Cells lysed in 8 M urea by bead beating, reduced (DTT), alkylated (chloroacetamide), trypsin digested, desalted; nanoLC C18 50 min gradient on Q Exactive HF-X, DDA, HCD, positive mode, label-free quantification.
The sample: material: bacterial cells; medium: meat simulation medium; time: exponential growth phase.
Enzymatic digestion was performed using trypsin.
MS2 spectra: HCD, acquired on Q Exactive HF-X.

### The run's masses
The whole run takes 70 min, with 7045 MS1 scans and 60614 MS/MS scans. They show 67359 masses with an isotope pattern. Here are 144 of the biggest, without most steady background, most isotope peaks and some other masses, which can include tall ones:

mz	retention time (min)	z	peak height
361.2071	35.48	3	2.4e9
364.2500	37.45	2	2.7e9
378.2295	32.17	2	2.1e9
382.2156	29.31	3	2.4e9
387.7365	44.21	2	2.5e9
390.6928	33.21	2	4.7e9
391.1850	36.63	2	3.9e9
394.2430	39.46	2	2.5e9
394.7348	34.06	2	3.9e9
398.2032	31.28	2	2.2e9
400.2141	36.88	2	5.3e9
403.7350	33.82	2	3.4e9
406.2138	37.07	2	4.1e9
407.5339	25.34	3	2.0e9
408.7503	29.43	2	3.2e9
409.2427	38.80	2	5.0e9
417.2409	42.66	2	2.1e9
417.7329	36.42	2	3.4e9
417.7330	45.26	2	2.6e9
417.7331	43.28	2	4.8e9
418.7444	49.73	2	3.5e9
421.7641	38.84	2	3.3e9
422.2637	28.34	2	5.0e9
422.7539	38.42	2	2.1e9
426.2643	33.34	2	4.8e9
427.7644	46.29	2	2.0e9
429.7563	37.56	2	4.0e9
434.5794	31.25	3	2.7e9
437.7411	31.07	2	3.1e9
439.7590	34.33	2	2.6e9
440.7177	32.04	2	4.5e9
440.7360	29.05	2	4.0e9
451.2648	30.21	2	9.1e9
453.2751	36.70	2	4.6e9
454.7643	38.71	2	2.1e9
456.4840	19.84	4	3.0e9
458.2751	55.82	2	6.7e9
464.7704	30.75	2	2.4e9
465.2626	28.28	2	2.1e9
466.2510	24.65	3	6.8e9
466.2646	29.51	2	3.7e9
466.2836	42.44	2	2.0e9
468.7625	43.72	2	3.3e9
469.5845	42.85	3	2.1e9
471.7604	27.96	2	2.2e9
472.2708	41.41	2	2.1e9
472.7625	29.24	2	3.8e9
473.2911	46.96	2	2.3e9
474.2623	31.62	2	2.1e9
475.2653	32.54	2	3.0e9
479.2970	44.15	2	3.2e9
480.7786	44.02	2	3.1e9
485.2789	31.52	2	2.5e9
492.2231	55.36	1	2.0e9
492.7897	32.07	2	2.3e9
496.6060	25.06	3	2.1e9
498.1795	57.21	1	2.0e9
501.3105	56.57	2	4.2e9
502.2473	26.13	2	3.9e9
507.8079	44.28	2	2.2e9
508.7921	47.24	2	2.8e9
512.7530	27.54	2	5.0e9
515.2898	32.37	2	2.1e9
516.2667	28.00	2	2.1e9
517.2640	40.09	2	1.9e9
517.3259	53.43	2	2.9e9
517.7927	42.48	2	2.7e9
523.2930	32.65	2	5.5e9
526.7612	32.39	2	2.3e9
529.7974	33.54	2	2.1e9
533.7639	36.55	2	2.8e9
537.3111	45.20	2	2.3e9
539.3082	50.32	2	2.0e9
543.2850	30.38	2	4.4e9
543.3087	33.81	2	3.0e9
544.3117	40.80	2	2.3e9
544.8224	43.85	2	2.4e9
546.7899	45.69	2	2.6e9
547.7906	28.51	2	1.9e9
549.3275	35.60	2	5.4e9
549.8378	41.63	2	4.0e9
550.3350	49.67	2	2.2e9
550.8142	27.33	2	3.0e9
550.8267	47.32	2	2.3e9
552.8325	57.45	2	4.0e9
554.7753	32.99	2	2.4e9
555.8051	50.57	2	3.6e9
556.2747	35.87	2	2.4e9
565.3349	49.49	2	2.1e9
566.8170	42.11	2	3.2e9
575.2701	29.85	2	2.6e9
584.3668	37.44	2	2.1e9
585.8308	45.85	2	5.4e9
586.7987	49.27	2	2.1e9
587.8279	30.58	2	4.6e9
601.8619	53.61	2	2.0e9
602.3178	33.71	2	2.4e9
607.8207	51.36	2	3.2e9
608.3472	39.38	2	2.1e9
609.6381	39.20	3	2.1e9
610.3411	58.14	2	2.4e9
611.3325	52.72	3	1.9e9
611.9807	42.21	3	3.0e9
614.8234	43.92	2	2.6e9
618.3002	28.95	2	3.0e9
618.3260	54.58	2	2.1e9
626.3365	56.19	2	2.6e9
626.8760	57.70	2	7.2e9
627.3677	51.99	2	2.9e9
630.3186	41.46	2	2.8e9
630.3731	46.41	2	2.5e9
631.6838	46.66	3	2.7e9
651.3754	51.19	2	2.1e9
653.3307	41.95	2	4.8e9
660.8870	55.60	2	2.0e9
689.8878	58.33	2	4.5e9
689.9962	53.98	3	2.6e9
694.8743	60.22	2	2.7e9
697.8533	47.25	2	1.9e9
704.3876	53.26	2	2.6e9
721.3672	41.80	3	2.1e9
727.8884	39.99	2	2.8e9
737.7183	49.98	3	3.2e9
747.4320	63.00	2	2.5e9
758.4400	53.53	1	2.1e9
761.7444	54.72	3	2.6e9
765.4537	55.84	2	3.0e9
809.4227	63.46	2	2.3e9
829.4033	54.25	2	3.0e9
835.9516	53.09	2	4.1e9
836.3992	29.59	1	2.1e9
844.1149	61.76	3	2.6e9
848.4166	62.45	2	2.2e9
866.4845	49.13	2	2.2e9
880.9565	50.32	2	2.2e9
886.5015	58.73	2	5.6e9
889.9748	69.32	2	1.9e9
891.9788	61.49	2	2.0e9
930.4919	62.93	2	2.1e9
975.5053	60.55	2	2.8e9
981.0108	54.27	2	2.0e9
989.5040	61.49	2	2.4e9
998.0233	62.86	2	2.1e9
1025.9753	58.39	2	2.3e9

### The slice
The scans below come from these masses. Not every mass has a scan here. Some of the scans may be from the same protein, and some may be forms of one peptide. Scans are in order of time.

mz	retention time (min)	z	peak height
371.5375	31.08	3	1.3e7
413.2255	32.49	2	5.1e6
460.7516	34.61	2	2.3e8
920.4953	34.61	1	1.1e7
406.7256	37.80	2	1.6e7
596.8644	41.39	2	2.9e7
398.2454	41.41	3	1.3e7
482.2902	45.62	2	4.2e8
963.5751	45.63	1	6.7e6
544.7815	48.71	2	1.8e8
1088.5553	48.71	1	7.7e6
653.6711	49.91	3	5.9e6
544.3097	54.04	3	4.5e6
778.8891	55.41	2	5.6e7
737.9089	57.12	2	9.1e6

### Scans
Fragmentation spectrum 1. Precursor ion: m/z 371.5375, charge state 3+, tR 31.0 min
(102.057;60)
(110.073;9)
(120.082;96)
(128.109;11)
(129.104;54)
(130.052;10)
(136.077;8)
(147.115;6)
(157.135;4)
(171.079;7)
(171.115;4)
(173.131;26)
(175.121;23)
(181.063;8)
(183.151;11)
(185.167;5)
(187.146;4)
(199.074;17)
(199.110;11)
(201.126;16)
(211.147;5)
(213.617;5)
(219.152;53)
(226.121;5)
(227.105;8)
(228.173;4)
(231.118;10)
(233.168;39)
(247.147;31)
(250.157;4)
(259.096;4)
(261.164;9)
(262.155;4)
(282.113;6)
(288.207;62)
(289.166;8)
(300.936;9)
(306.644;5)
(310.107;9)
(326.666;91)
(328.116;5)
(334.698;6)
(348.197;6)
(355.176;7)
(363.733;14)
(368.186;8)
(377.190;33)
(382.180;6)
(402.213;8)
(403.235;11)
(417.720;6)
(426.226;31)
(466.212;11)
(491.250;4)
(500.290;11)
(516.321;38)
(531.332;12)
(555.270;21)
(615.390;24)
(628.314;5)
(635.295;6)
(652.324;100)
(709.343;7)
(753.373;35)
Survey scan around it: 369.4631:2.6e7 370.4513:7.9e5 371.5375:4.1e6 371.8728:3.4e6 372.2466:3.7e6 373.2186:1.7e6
Call: IFVTPEHNR 0.99
Protein: NAD(P)H-dependent oxidoreductase (KIJ12_09200, A0A9Q3XUY4)
Peak identities: 102.057 [imm E]; 110.073 [imm H]; 120.082 [imm F]; 171.115 [int(TP-CO)]; 173.131 [int(VT-CO)]; 175.121 [y1]; 199.110 [int(TP)]; 201.126 [int(VT)]; 213.617 [y3++]; 219.152 [int(FV-CO)]; 227.105 [int(PE)]; 233.168 [a2]; 247.147 [int(FV)]; 261.164 [b2]; 289.166 [y2]; 326.666 [y5++]; 348.197 [int(FVT)]; 368.186 [y6-H2O++]; 377.190 [y6++]; 417.720 [y7-H2O++]; 426.226 [y3]; 491.250 [y8-H2O++]; 555.270 [y4]; 635.295 [y5-NH3]; 652.324 [y5]; 753.373 [y6]

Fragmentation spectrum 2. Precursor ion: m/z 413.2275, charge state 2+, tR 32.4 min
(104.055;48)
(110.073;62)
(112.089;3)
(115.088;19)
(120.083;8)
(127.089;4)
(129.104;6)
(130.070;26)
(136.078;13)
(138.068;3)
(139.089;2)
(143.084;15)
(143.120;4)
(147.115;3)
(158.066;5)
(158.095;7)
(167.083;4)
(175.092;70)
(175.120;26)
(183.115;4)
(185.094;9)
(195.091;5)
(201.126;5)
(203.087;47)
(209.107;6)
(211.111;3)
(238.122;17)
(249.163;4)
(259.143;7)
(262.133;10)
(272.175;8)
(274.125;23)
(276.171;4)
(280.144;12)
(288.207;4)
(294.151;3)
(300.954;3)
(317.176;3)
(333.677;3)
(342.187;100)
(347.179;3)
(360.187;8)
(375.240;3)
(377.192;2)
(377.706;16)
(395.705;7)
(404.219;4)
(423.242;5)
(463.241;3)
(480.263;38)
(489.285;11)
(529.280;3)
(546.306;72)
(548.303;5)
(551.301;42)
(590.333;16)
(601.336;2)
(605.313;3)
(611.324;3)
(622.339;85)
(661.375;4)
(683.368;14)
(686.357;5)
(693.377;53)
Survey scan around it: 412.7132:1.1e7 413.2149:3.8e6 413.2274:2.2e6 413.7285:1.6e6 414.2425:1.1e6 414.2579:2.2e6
Call: unassigned

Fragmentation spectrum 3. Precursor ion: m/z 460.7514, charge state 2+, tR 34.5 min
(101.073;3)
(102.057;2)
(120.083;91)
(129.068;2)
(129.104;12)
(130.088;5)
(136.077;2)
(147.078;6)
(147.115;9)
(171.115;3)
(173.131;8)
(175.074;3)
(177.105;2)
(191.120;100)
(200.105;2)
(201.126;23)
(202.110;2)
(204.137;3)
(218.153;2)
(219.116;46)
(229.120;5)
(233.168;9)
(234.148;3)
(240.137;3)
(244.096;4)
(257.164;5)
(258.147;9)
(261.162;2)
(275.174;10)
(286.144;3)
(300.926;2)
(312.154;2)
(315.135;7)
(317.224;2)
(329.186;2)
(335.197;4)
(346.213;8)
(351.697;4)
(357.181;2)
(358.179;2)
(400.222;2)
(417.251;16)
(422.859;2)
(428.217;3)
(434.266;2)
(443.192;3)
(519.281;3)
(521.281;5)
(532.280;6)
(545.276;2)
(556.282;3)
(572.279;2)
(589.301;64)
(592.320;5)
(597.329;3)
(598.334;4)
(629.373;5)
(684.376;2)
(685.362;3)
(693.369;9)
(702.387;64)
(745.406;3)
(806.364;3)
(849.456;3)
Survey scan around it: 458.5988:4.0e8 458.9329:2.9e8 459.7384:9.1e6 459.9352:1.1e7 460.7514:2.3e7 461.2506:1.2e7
Call: AFLGDAAQK 0.99
Protein: NAD(P)H-dependent oxidoreductase (KIJ12_09200, A0A9Q3XUY4)
Peak identities: 101.073 [imm Q]; 120.083 [imm F]; 129.104 [y1-H2O]; 130.088 [y1-NH3]; 147.115 [y1]; 171.115 [int(LG)]; 191.120 [a2]; 200.105 [int(AQ)]; 219.116 [b2]; 233.168 [int(FL-CO)]; 244.096 [int(GDA)]; 257.164 [y2-H2O]; 258.147 [y2-NH3]; 261.162 [int(FL)]; 275.174 [y2]; 286.144 [int(LGD)]; 315.135 [int(GDAA)]; 329.186 [y3-NH3]; 346.213 [y3]; 351.697 [y7++]; 357.181 [int(LGDA)]; 400.222 [y4-NH3]; 417.251 [y4]; 532.280 [y5]; 572.279 [y6-NH3]; 589.301 [y6]; 684.376 [y7-H2O]; 685.362 [y7-NH3]; 702.387 [y7]; 849.456 [y8]
Probable co-eluting peptide: DLTAGM(+15.99)IGK [z=2] - 204.137 [y2]; 229.120 [b2]; 317.224 [y3]; 521.281 [y5]; 592.320 [y6]; 693.369 [y7]

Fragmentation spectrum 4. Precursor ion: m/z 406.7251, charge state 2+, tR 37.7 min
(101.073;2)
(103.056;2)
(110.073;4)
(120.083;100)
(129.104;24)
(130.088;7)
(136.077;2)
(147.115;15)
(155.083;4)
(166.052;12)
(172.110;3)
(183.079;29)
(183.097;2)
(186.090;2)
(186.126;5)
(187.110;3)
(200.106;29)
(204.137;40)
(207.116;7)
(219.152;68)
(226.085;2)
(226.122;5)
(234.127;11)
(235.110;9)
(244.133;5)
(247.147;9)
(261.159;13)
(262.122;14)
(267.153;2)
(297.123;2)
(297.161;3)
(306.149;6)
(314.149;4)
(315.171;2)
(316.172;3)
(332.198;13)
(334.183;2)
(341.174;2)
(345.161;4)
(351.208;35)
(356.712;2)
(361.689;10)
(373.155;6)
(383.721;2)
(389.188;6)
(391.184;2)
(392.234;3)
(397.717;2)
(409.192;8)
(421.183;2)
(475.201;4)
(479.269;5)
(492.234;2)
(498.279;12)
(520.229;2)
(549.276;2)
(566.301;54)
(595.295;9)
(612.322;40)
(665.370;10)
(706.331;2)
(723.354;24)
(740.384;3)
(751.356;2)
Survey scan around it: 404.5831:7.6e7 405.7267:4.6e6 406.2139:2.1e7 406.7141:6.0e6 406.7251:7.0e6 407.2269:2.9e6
Call: FVSFANK 0.99
Protein: NAD(P)H-dependent oxidoreductase (KIJ12_09200, A0A9Q3XUY4)
Peak identities: 120.083 [imm F]; 129.104 [y1-H2O]; 130.088 [y1-NH3]; 147.115 [y1]; 186.090 [int(AN)]; 187.110 [int(VS)]; 207.116 [int(SF-CO)]; 219.152 [a2]; 235.110 [int(SF)]; 244.133 [y2-NH3]; 247.147 [b2]; 261.159 [y2]; 306.149 [int(SFA)]; 315.171 [y3-NH3]; 316.172 [b3-H2O]; 332.198 [y3]; 334.183 [b3]; 397.717 [parent-H2O++]; 479.269 [y4]; 549.276 [y5-NH3]; 566.301 [y5]; 665.370 [y6]
Probable co-eluting peptide: AQNFFGK [z=2] - 200.106 [b2]; 204.137 [y2]; 314.149 [b3]; 351.208 [y3]; 498.279 [y4]; 612.322 [y5]; 740.384 [y6]

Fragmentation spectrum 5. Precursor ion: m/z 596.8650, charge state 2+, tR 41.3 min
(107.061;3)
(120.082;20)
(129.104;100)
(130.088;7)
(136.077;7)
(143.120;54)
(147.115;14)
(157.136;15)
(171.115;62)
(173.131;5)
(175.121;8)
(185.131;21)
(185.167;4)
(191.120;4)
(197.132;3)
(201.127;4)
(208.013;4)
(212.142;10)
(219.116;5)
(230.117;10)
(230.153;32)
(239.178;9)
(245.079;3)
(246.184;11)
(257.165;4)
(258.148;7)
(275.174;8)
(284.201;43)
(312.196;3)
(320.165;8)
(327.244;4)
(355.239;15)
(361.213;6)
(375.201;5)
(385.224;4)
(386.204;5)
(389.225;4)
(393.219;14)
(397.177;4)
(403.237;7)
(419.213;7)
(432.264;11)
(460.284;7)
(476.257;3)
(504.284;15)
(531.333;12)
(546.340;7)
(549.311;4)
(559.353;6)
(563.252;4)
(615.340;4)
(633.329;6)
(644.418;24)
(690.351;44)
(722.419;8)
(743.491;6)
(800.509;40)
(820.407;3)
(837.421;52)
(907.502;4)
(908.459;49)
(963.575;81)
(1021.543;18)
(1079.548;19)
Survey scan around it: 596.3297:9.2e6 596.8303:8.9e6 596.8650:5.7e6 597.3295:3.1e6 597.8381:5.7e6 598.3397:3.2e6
Call: TKYGVLVGSIR 0.99
Protein: NAD(P)H-dependent oxidoreductase (KIJ12_09200, A0A9Q3XUY4)
Peak identities: 136.077 [imm Y]; 175.121 [y1]; 212.142 [b2-H2O]; 230.153 [b2]; 257.165 [y5-H2O++]; 258.148 [int(GSI)]; 320.165 [int(YGV)]; 393.219 [b3]; 432.264 [y4]; 531.333 [y5]; 546.340 [y10++]; 549.311 [b5]; 644.418 [y6]; 743.491 [y7]; 800.509 [y8]; 963.575 [y9]

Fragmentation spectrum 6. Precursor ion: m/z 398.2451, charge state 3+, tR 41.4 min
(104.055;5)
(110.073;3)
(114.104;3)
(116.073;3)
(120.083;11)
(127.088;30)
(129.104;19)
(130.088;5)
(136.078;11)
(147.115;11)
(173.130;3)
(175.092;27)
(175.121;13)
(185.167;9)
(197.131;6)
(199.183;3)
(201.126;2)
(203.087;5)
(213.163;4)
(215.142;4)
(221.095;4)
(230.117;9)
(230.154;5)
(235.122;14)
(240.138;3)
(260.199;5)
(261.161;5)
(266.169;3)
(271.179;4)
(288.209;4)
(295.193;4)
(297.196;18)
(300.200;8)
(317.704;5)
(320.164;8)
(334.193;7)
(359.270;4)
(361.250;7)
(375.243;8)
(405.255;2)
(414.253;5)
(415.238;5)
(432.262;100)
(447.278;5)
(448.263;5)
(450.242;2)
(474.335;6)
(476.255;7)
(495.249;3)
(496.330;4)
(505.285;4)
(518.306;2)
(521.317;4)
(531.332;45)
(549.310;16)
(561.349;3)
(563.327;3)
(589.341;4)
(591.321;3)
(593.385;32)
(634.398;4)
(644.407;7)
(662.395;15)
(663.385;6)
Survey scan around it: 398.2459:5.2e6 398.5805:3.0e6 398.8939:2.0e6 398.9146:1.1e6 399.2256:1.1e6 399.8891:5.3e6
Same neutral mass as scan 5, in a different charge state and at about the same time. The peaks in common include scan 5's b2, b5, y1, y4, y5 and y6.
Call: TKYGVLVGSIR 0.99
Protein: NAD(P)H-dependent oxidoreductase (KIJ12_09200, A0A9Q3XUY4)
Peak identities: 136.078 [imm Y]; 175.121 [y1]; 230.154 [b2]; 266.169 [y5++]; 271.179 [y2-NH3]; 288.209 [y2]; 320.164 [int(YGV)]; 375.243 [y3]; 414.253 [y4-H2O]; 415.238 [y4-NH3]; 432.262 [y4]; 448.263 [int(KYGV)]; 450.242 [b4]; 521.317 [a5]; 531.332 [y5]; 549.310 [b5]; 634.398 [a6]; 644.407 [y6]; 662.395 [b6]

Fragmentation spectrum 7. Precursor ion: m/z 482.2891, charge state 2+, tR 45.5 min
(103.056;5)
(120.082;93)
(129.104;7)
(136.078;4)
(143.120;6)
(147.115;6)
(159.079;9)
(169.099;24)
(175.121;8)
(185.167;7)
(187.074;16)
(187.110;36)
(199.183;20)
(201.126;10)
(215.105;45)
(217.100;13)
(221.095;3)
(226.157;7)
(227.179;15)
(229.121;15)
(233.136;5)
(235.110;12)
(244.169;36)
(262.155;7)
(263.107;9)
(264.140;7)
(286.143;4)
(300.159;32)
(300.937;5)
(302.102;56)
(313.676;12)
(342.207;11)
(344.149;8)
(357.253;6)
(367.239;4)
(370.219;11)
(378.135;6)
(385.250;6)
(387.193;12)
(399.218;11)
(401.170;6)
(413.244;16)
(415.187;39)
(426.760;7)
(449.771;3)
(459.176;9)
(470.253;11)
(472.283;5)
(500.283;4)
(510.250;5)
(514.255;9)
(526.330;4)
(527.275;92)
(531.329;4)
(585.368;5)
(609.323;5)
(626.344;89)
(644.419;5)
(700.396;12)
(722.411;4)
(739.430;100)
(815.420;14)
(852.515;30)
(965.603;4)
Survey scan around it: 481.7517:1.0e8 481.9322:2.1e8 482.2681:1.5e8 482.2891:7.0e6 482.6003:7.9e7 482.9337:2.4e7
Compared with scan 6, the neutral mass is about 229.15 Da lighter. Shared peaks include scan 6's y1, y5 and y6. Moved by the same mass: scan 6's b4 to 221.095 (b2 here).
Call: YGVLVGSIR 0.90
Protein: NAD(P)H-dependent oxidoreductase (KIJ12_09200, A0A9Q3XUY4)
Peak identities: 136.078 [imm Y]; 175.121 [y1]; 221.095 [b2]; 531.329 [y5]; 644.419 [y6]

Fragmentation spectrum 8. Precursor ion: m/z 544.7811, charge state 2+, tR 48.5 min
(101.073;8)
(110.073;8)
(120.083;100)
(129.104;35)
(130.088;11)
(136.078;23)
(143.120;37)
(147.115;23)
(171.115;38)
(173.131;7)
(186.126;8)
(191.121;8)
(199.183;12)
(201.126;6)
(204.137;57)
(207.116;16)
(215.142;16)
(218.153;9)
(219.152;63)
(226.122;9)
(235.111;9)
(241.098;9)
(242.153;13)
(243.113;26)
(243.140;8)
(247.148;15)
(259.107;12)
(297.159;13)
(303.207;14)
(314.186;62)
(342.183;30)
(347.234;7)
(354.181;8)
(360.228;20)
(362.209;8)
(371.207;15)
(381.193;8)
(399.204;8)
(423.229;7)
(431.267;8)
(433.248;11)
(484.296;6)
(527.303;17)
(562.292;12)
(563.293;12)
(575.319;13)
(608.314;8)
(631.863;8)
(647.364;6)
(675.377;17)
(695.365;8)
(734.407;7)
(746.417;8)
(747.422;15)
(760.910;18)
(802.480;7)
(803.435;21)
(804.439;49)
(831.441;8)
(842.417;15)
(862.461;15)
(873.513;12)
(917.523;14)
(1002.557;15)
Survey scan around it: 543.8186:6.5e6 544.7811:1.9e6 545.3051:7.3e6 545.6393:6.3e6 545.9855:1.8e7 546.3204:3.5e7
Relative to scan 4, this peptide measures about 276.11 Da heavier. Shared peaks include that scan's b2. Shifted by that mass: scan 4's y1 to 423.229 (y3 here), y3 to 608.314 (y5 here), y5 to 842.417 (y7 here).
Call: FVSFANKFE 0.85
Protein: NAD(P)H-dependent oxidoreductase (KIJ12_09200, A0A9Q3XUY4)
Peak identities: 120.083 [imm F]; 219.152 [a2]; 247.148 [b2]; 423.229 [y3]; 608.314 [y5]; 842.417 [y7]

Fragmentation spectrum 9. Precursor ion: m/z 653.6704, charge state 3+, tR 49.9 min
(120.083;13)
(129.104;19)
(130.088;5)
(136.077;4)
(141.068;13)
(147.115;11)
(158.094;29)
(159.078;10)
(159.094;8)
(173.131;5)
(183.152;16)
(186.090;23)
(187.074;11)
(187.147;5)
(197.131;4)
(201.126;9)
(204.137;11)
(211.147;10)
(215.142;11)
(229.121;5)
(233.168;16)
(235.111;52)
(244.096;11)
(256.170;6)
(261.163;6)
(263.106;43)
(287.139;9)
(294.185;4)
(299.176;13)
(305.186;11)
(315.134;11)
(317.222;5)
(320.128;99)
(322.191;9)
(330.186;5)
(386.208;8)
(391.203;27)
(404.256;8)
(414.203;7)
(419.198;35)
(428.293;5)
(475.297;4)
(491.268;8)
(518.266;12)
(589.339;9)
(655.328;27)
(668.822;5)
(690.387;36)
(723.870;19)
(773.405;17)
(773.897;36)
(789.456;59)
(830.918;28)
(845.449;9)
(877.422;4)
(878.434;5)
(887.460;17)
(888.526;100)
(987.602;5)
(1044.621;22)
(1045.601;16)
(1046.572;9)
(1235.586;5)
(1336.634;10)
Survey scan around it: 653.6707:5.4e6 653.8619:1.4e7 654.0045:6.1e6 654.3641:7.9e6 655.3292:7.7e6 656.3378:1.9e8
Call: NALDVGSRPWGESVWTGK 0.90
Protein: NAD(P)H-dependent oxidoreductase (KIJ12_09200, A0A9Q3XUY4)
Peak identities: 129.104 [y1-H2O]; 130.088 [y1-NH3]; 147.115 [y1]; 158.094 [a2]; 159.094 [imm W]; 186.090 [b2]; 204.137 [y2]; 299.176 [b3]; 305.186 [y3]; 330.186 [y6-H2O++]; 386.208 [a4]; 414.203 [b4]; 491.268 [y4]; 723.870 [y13++]; 773.405 [y14++]; 830.918 [y15++]; 878.434 [b16++]; 887.460 [y16++]

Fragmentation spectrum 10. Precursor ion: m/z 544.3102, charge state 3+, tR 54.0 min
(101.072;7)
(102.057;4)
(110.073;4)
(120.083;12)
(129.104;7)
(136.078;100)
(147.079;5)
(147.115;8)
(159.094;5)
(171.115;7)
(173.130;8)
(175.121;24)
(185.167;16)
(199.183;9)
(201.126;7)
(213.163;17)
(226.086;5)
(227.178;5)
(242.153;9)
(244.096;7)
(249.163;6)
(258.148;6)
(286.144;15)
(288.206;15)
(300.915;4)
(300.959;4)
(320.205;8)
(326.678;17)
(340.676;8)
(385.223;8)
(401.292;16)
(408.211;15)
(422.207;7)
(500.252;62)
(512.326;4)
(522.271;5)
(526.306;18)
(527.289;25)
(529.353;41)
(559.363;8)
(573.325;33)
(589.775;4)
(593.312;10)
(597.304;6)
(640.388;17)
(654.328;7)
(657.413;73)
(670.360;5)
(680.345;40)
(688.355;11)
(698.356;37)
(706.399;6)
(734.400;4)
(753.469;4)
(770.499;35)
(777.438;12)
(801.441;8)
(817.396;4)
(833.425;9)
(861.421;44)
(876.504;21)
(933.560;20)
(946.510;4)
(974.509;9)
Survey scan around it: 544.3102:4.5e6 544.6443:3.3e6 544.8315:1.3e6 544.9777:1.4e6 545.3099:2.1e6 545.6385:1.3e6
Call: RLDDPTYLQQILR 0.99
Protein: Septum formation initiator family protein (KIJ12_00915, A0A9Q3XSK3)
Peak identities: 101.072 [imm Q]; 136.078 [imm Y]; 175.121 [y1]; 199.183 [int(IL-CO)]; 227.178 [int(IL)]; 242.153 [int(LQ)]; 288.206 [y2]; 340.676 [b6-H2O++]; 385.223 [b3]; 401.292 [y3]; 422.207 [b7-H2O++]; 500.252 [b4]; 512.326 [y4-NH3]; 529.353 [y4]; 597.304 [b5]; 640.388 [y5-NH3]; 657.413 [y5]; 670.360 [a6]; 680.345 [b6-H2O]; 698.356 [b6]; 753.469 [y6-NH3]; 770.499 [y6]; 833.425 [a7]; 861.421 [b7]; 933.560 [y7]; 946.510 [a8]; 974.509 [b8]

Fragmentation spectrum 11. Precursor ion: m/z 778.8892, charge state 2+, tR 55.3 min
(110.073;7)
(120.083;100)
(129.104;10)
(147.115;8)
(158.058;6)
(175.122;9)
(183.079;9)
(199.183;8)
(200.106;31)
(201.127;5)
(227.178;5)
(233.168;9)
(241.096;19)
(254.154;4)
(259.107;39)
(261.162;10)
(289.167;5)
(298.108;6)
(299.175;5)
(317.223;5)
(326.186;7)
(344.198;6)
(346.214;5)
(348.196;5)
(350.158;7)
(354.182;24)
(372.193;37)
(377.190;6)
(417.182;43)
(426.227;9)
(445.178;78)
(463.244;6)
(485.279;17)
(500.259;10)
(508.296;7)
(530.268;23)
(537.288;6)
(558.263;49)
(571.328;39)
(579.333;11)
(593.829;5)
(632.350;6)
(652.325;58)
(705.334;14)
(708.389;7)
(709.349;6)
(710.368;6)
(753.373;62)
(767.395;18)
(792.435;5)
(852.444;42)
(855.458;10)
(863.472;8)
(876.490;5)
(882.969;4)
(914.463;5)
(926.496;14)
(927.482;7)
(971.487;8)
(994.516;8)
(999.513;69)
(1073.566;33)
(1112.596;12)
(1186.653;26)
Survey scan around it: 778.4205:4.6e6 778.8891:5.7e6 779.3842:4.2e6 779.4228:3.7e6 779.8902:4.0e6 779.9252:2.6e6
Relative to scan 1, this peptide measures about 444.17 Da heavier. The peaks in common include scan 1's y1, y2, y3, y5, y6 and y6++. Moved by the same mass: that scan's b2 to 705.334 (b6 here).
Call: (-17.03)-QDAFIFVTPEHNR 0.98
Protein: NAD(P)H-dependent oxidoreductase (KIJ12_09200, A0A9Q3XUY4)
Peak identities: 110.073 [imm H]; 120.083 [imm F]; 175.122 [y1]; 201.127 [int(VT)]; 233.168 [int(FI-CO)]; 261.162 [int(FI)]; 289.167 [y2]; 298.108 [b3]; 348.196 [int(FVT)]; 377.190 [y6++]; 417.182 [a4]; 426.227 [y3]; 445.178 [b4]; 500.259 [y8++]; 530.268 [a5]; 558.263 [b5]; 652.325 [y5]; 705.334 [b6]; 753.373 [y6]; 852.444 [y7]; 999.513 [y8]; 1112.596 [y9]

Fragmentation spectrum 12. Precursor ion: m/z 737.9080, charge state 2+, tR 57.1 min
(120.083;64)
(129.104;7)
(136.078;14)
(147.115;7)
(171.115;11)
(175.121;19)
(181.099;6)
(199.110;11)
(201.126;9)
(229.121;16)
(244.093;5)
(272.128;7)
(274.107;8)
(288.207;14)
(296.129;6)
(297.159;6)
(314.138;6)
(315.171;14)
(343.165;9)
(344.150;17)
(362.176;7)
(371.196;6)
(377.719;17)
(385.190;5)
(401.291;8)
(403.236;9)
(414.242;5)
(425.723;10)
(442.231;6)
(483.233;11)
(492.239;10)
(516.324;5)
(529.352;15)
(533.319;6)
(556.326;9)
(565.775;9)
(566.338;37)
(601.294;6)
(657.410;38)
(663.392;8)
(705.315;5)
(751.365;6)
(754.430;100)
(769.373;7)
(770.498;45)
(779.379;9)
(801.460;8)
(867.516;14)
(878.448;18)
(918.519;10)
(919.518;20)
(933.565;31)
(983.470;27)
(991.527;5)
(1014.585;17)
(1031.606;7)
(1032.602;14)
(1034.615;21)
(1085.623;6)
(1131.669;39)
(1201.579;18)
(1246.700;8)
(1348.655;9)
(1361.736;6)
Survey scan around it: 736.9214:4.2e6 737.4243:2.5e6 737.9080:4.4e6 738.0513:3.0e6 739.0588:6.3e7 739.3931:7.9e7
Against scan 10, this peptide measures about 156.11 Da lighter. Recurring here: scan 10's y1, y2, y3, y4, y5, y6 and y7. Shifted by that mass: scan 10's b3 to 229.121 (b2 here), b4 to 344.150 (b3 here), b7 to 705.315 (b6 here).
Call: LDDPTYLQQILR 0.99
Protein: Septum formation initiator family protein (KIJ12_00915, A0A9Q3XSK3)
Peak identities: 136.078 [imm Y]; 175.121 [y1]; 201.126 [a2]; 229.121 [b2]; 288.207 [y2]; 296.129 [int(DPT-H2O)]; 314.138 [int(DPT)]; 344.150 [b3]; 362.176 [int(PTY)]; 401.291 [y3]; 529.352 [y4]; 566.338 [y9++]; 657.410 [y5]; 705.315 [b6]; 770.498 [y6]; 933.565 [y7]; 1034.615 [y8]; 1131.669 [y9]; 1246.700 [y10]; 1361.736 [y11]
Probable co-eluting peptide: LGEHNIDVLEGNEQFINAAK [z=3] - 147.115 [y1]; 171.115 [b2]; 403.236 [y4]; 516.324 [y5]; 663.392 [y6]; 779.379 [b7]; 878.448 [b8]

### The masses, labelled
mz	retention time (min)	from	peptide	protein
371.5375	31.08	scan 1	IFVTPEHNR	NAD(P)H-dependent oxidoreductase (A0A9Q3XUY4)
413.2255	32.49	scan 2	unassigned	-
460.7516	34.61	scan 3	AFLGDAAQK	NAD(P)H-dependent oxidoreductase (A0A9Q3XUY4)
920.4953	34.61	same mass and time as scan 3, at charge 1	AFLGDAAQK	NAD(P)H-dependent oxidoreductase (A0A9Q3XUY4)
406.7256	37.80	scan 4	FVSFANK	NAD(P)H-dependent oxidoreductase (A0A9Q3XUY4)
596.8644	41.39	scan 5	TKYGVLVGSIR	NAD(P)H-dependent oxidoreductase (A0A9Q3XUY4)
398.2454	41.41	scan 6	TKYGVLVGSIR	NAD(P)H-dependent oxidoreductase (A0A9Q3XUY4)
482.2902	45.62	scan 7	YGVLVGSIR	NAD(P)H-dependent oxidoreductase (A0A9Q3XUY4)
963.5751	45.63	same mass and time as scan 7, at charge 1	YGVLVGSIR	NAD(P)H-dependent oxidoreductase (A0A9Q3XUY4)
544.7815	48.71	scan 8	FVSFANKFE	NAD(P)H-dependent oxidoreductase (A0A9Q3XUY4)
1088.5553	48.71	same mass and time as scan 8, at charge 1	FVSFANKFE	NAD(P)H-dependent oxidoreductase (A0A9Q3XUY4)
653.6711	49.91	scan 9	NALDVGSRPWGESVWTGK	NAD(P)H-dependent oxidoreductase (A0A9Q3XUY4)
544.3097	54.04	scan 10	RLDDPTYLQQILR	Septum formation initiator family protein (A0A9Q3XSK3)
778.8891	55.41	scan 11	(-17.03)-QDAFIFVTPEHNR	NAD(P)H-dependent oxidoreductase (A0A9Q3XUY4)
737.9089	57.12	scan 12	LDDPTYLQQILR	Septum formation initiator family protein (A0A9Q3XSK3)

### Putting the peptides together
- Scans 1, 3, 4, 5, 6, 7, 8, 9 and 11: 8 peptides of NAD(P)H-dependent oxidoreductase (KIJ12_09200, A0A9Q3XUY4). These scans cover residues 2-12, 67-79, 87-104 and 164-181 of its 181 residues.
- Scans 10 and 12: 2 peptides of Septum formation initiator family protein (KIJ12_00915, A0A9Q3XSK3). These scans cover residues 99-111 of its 131 residues.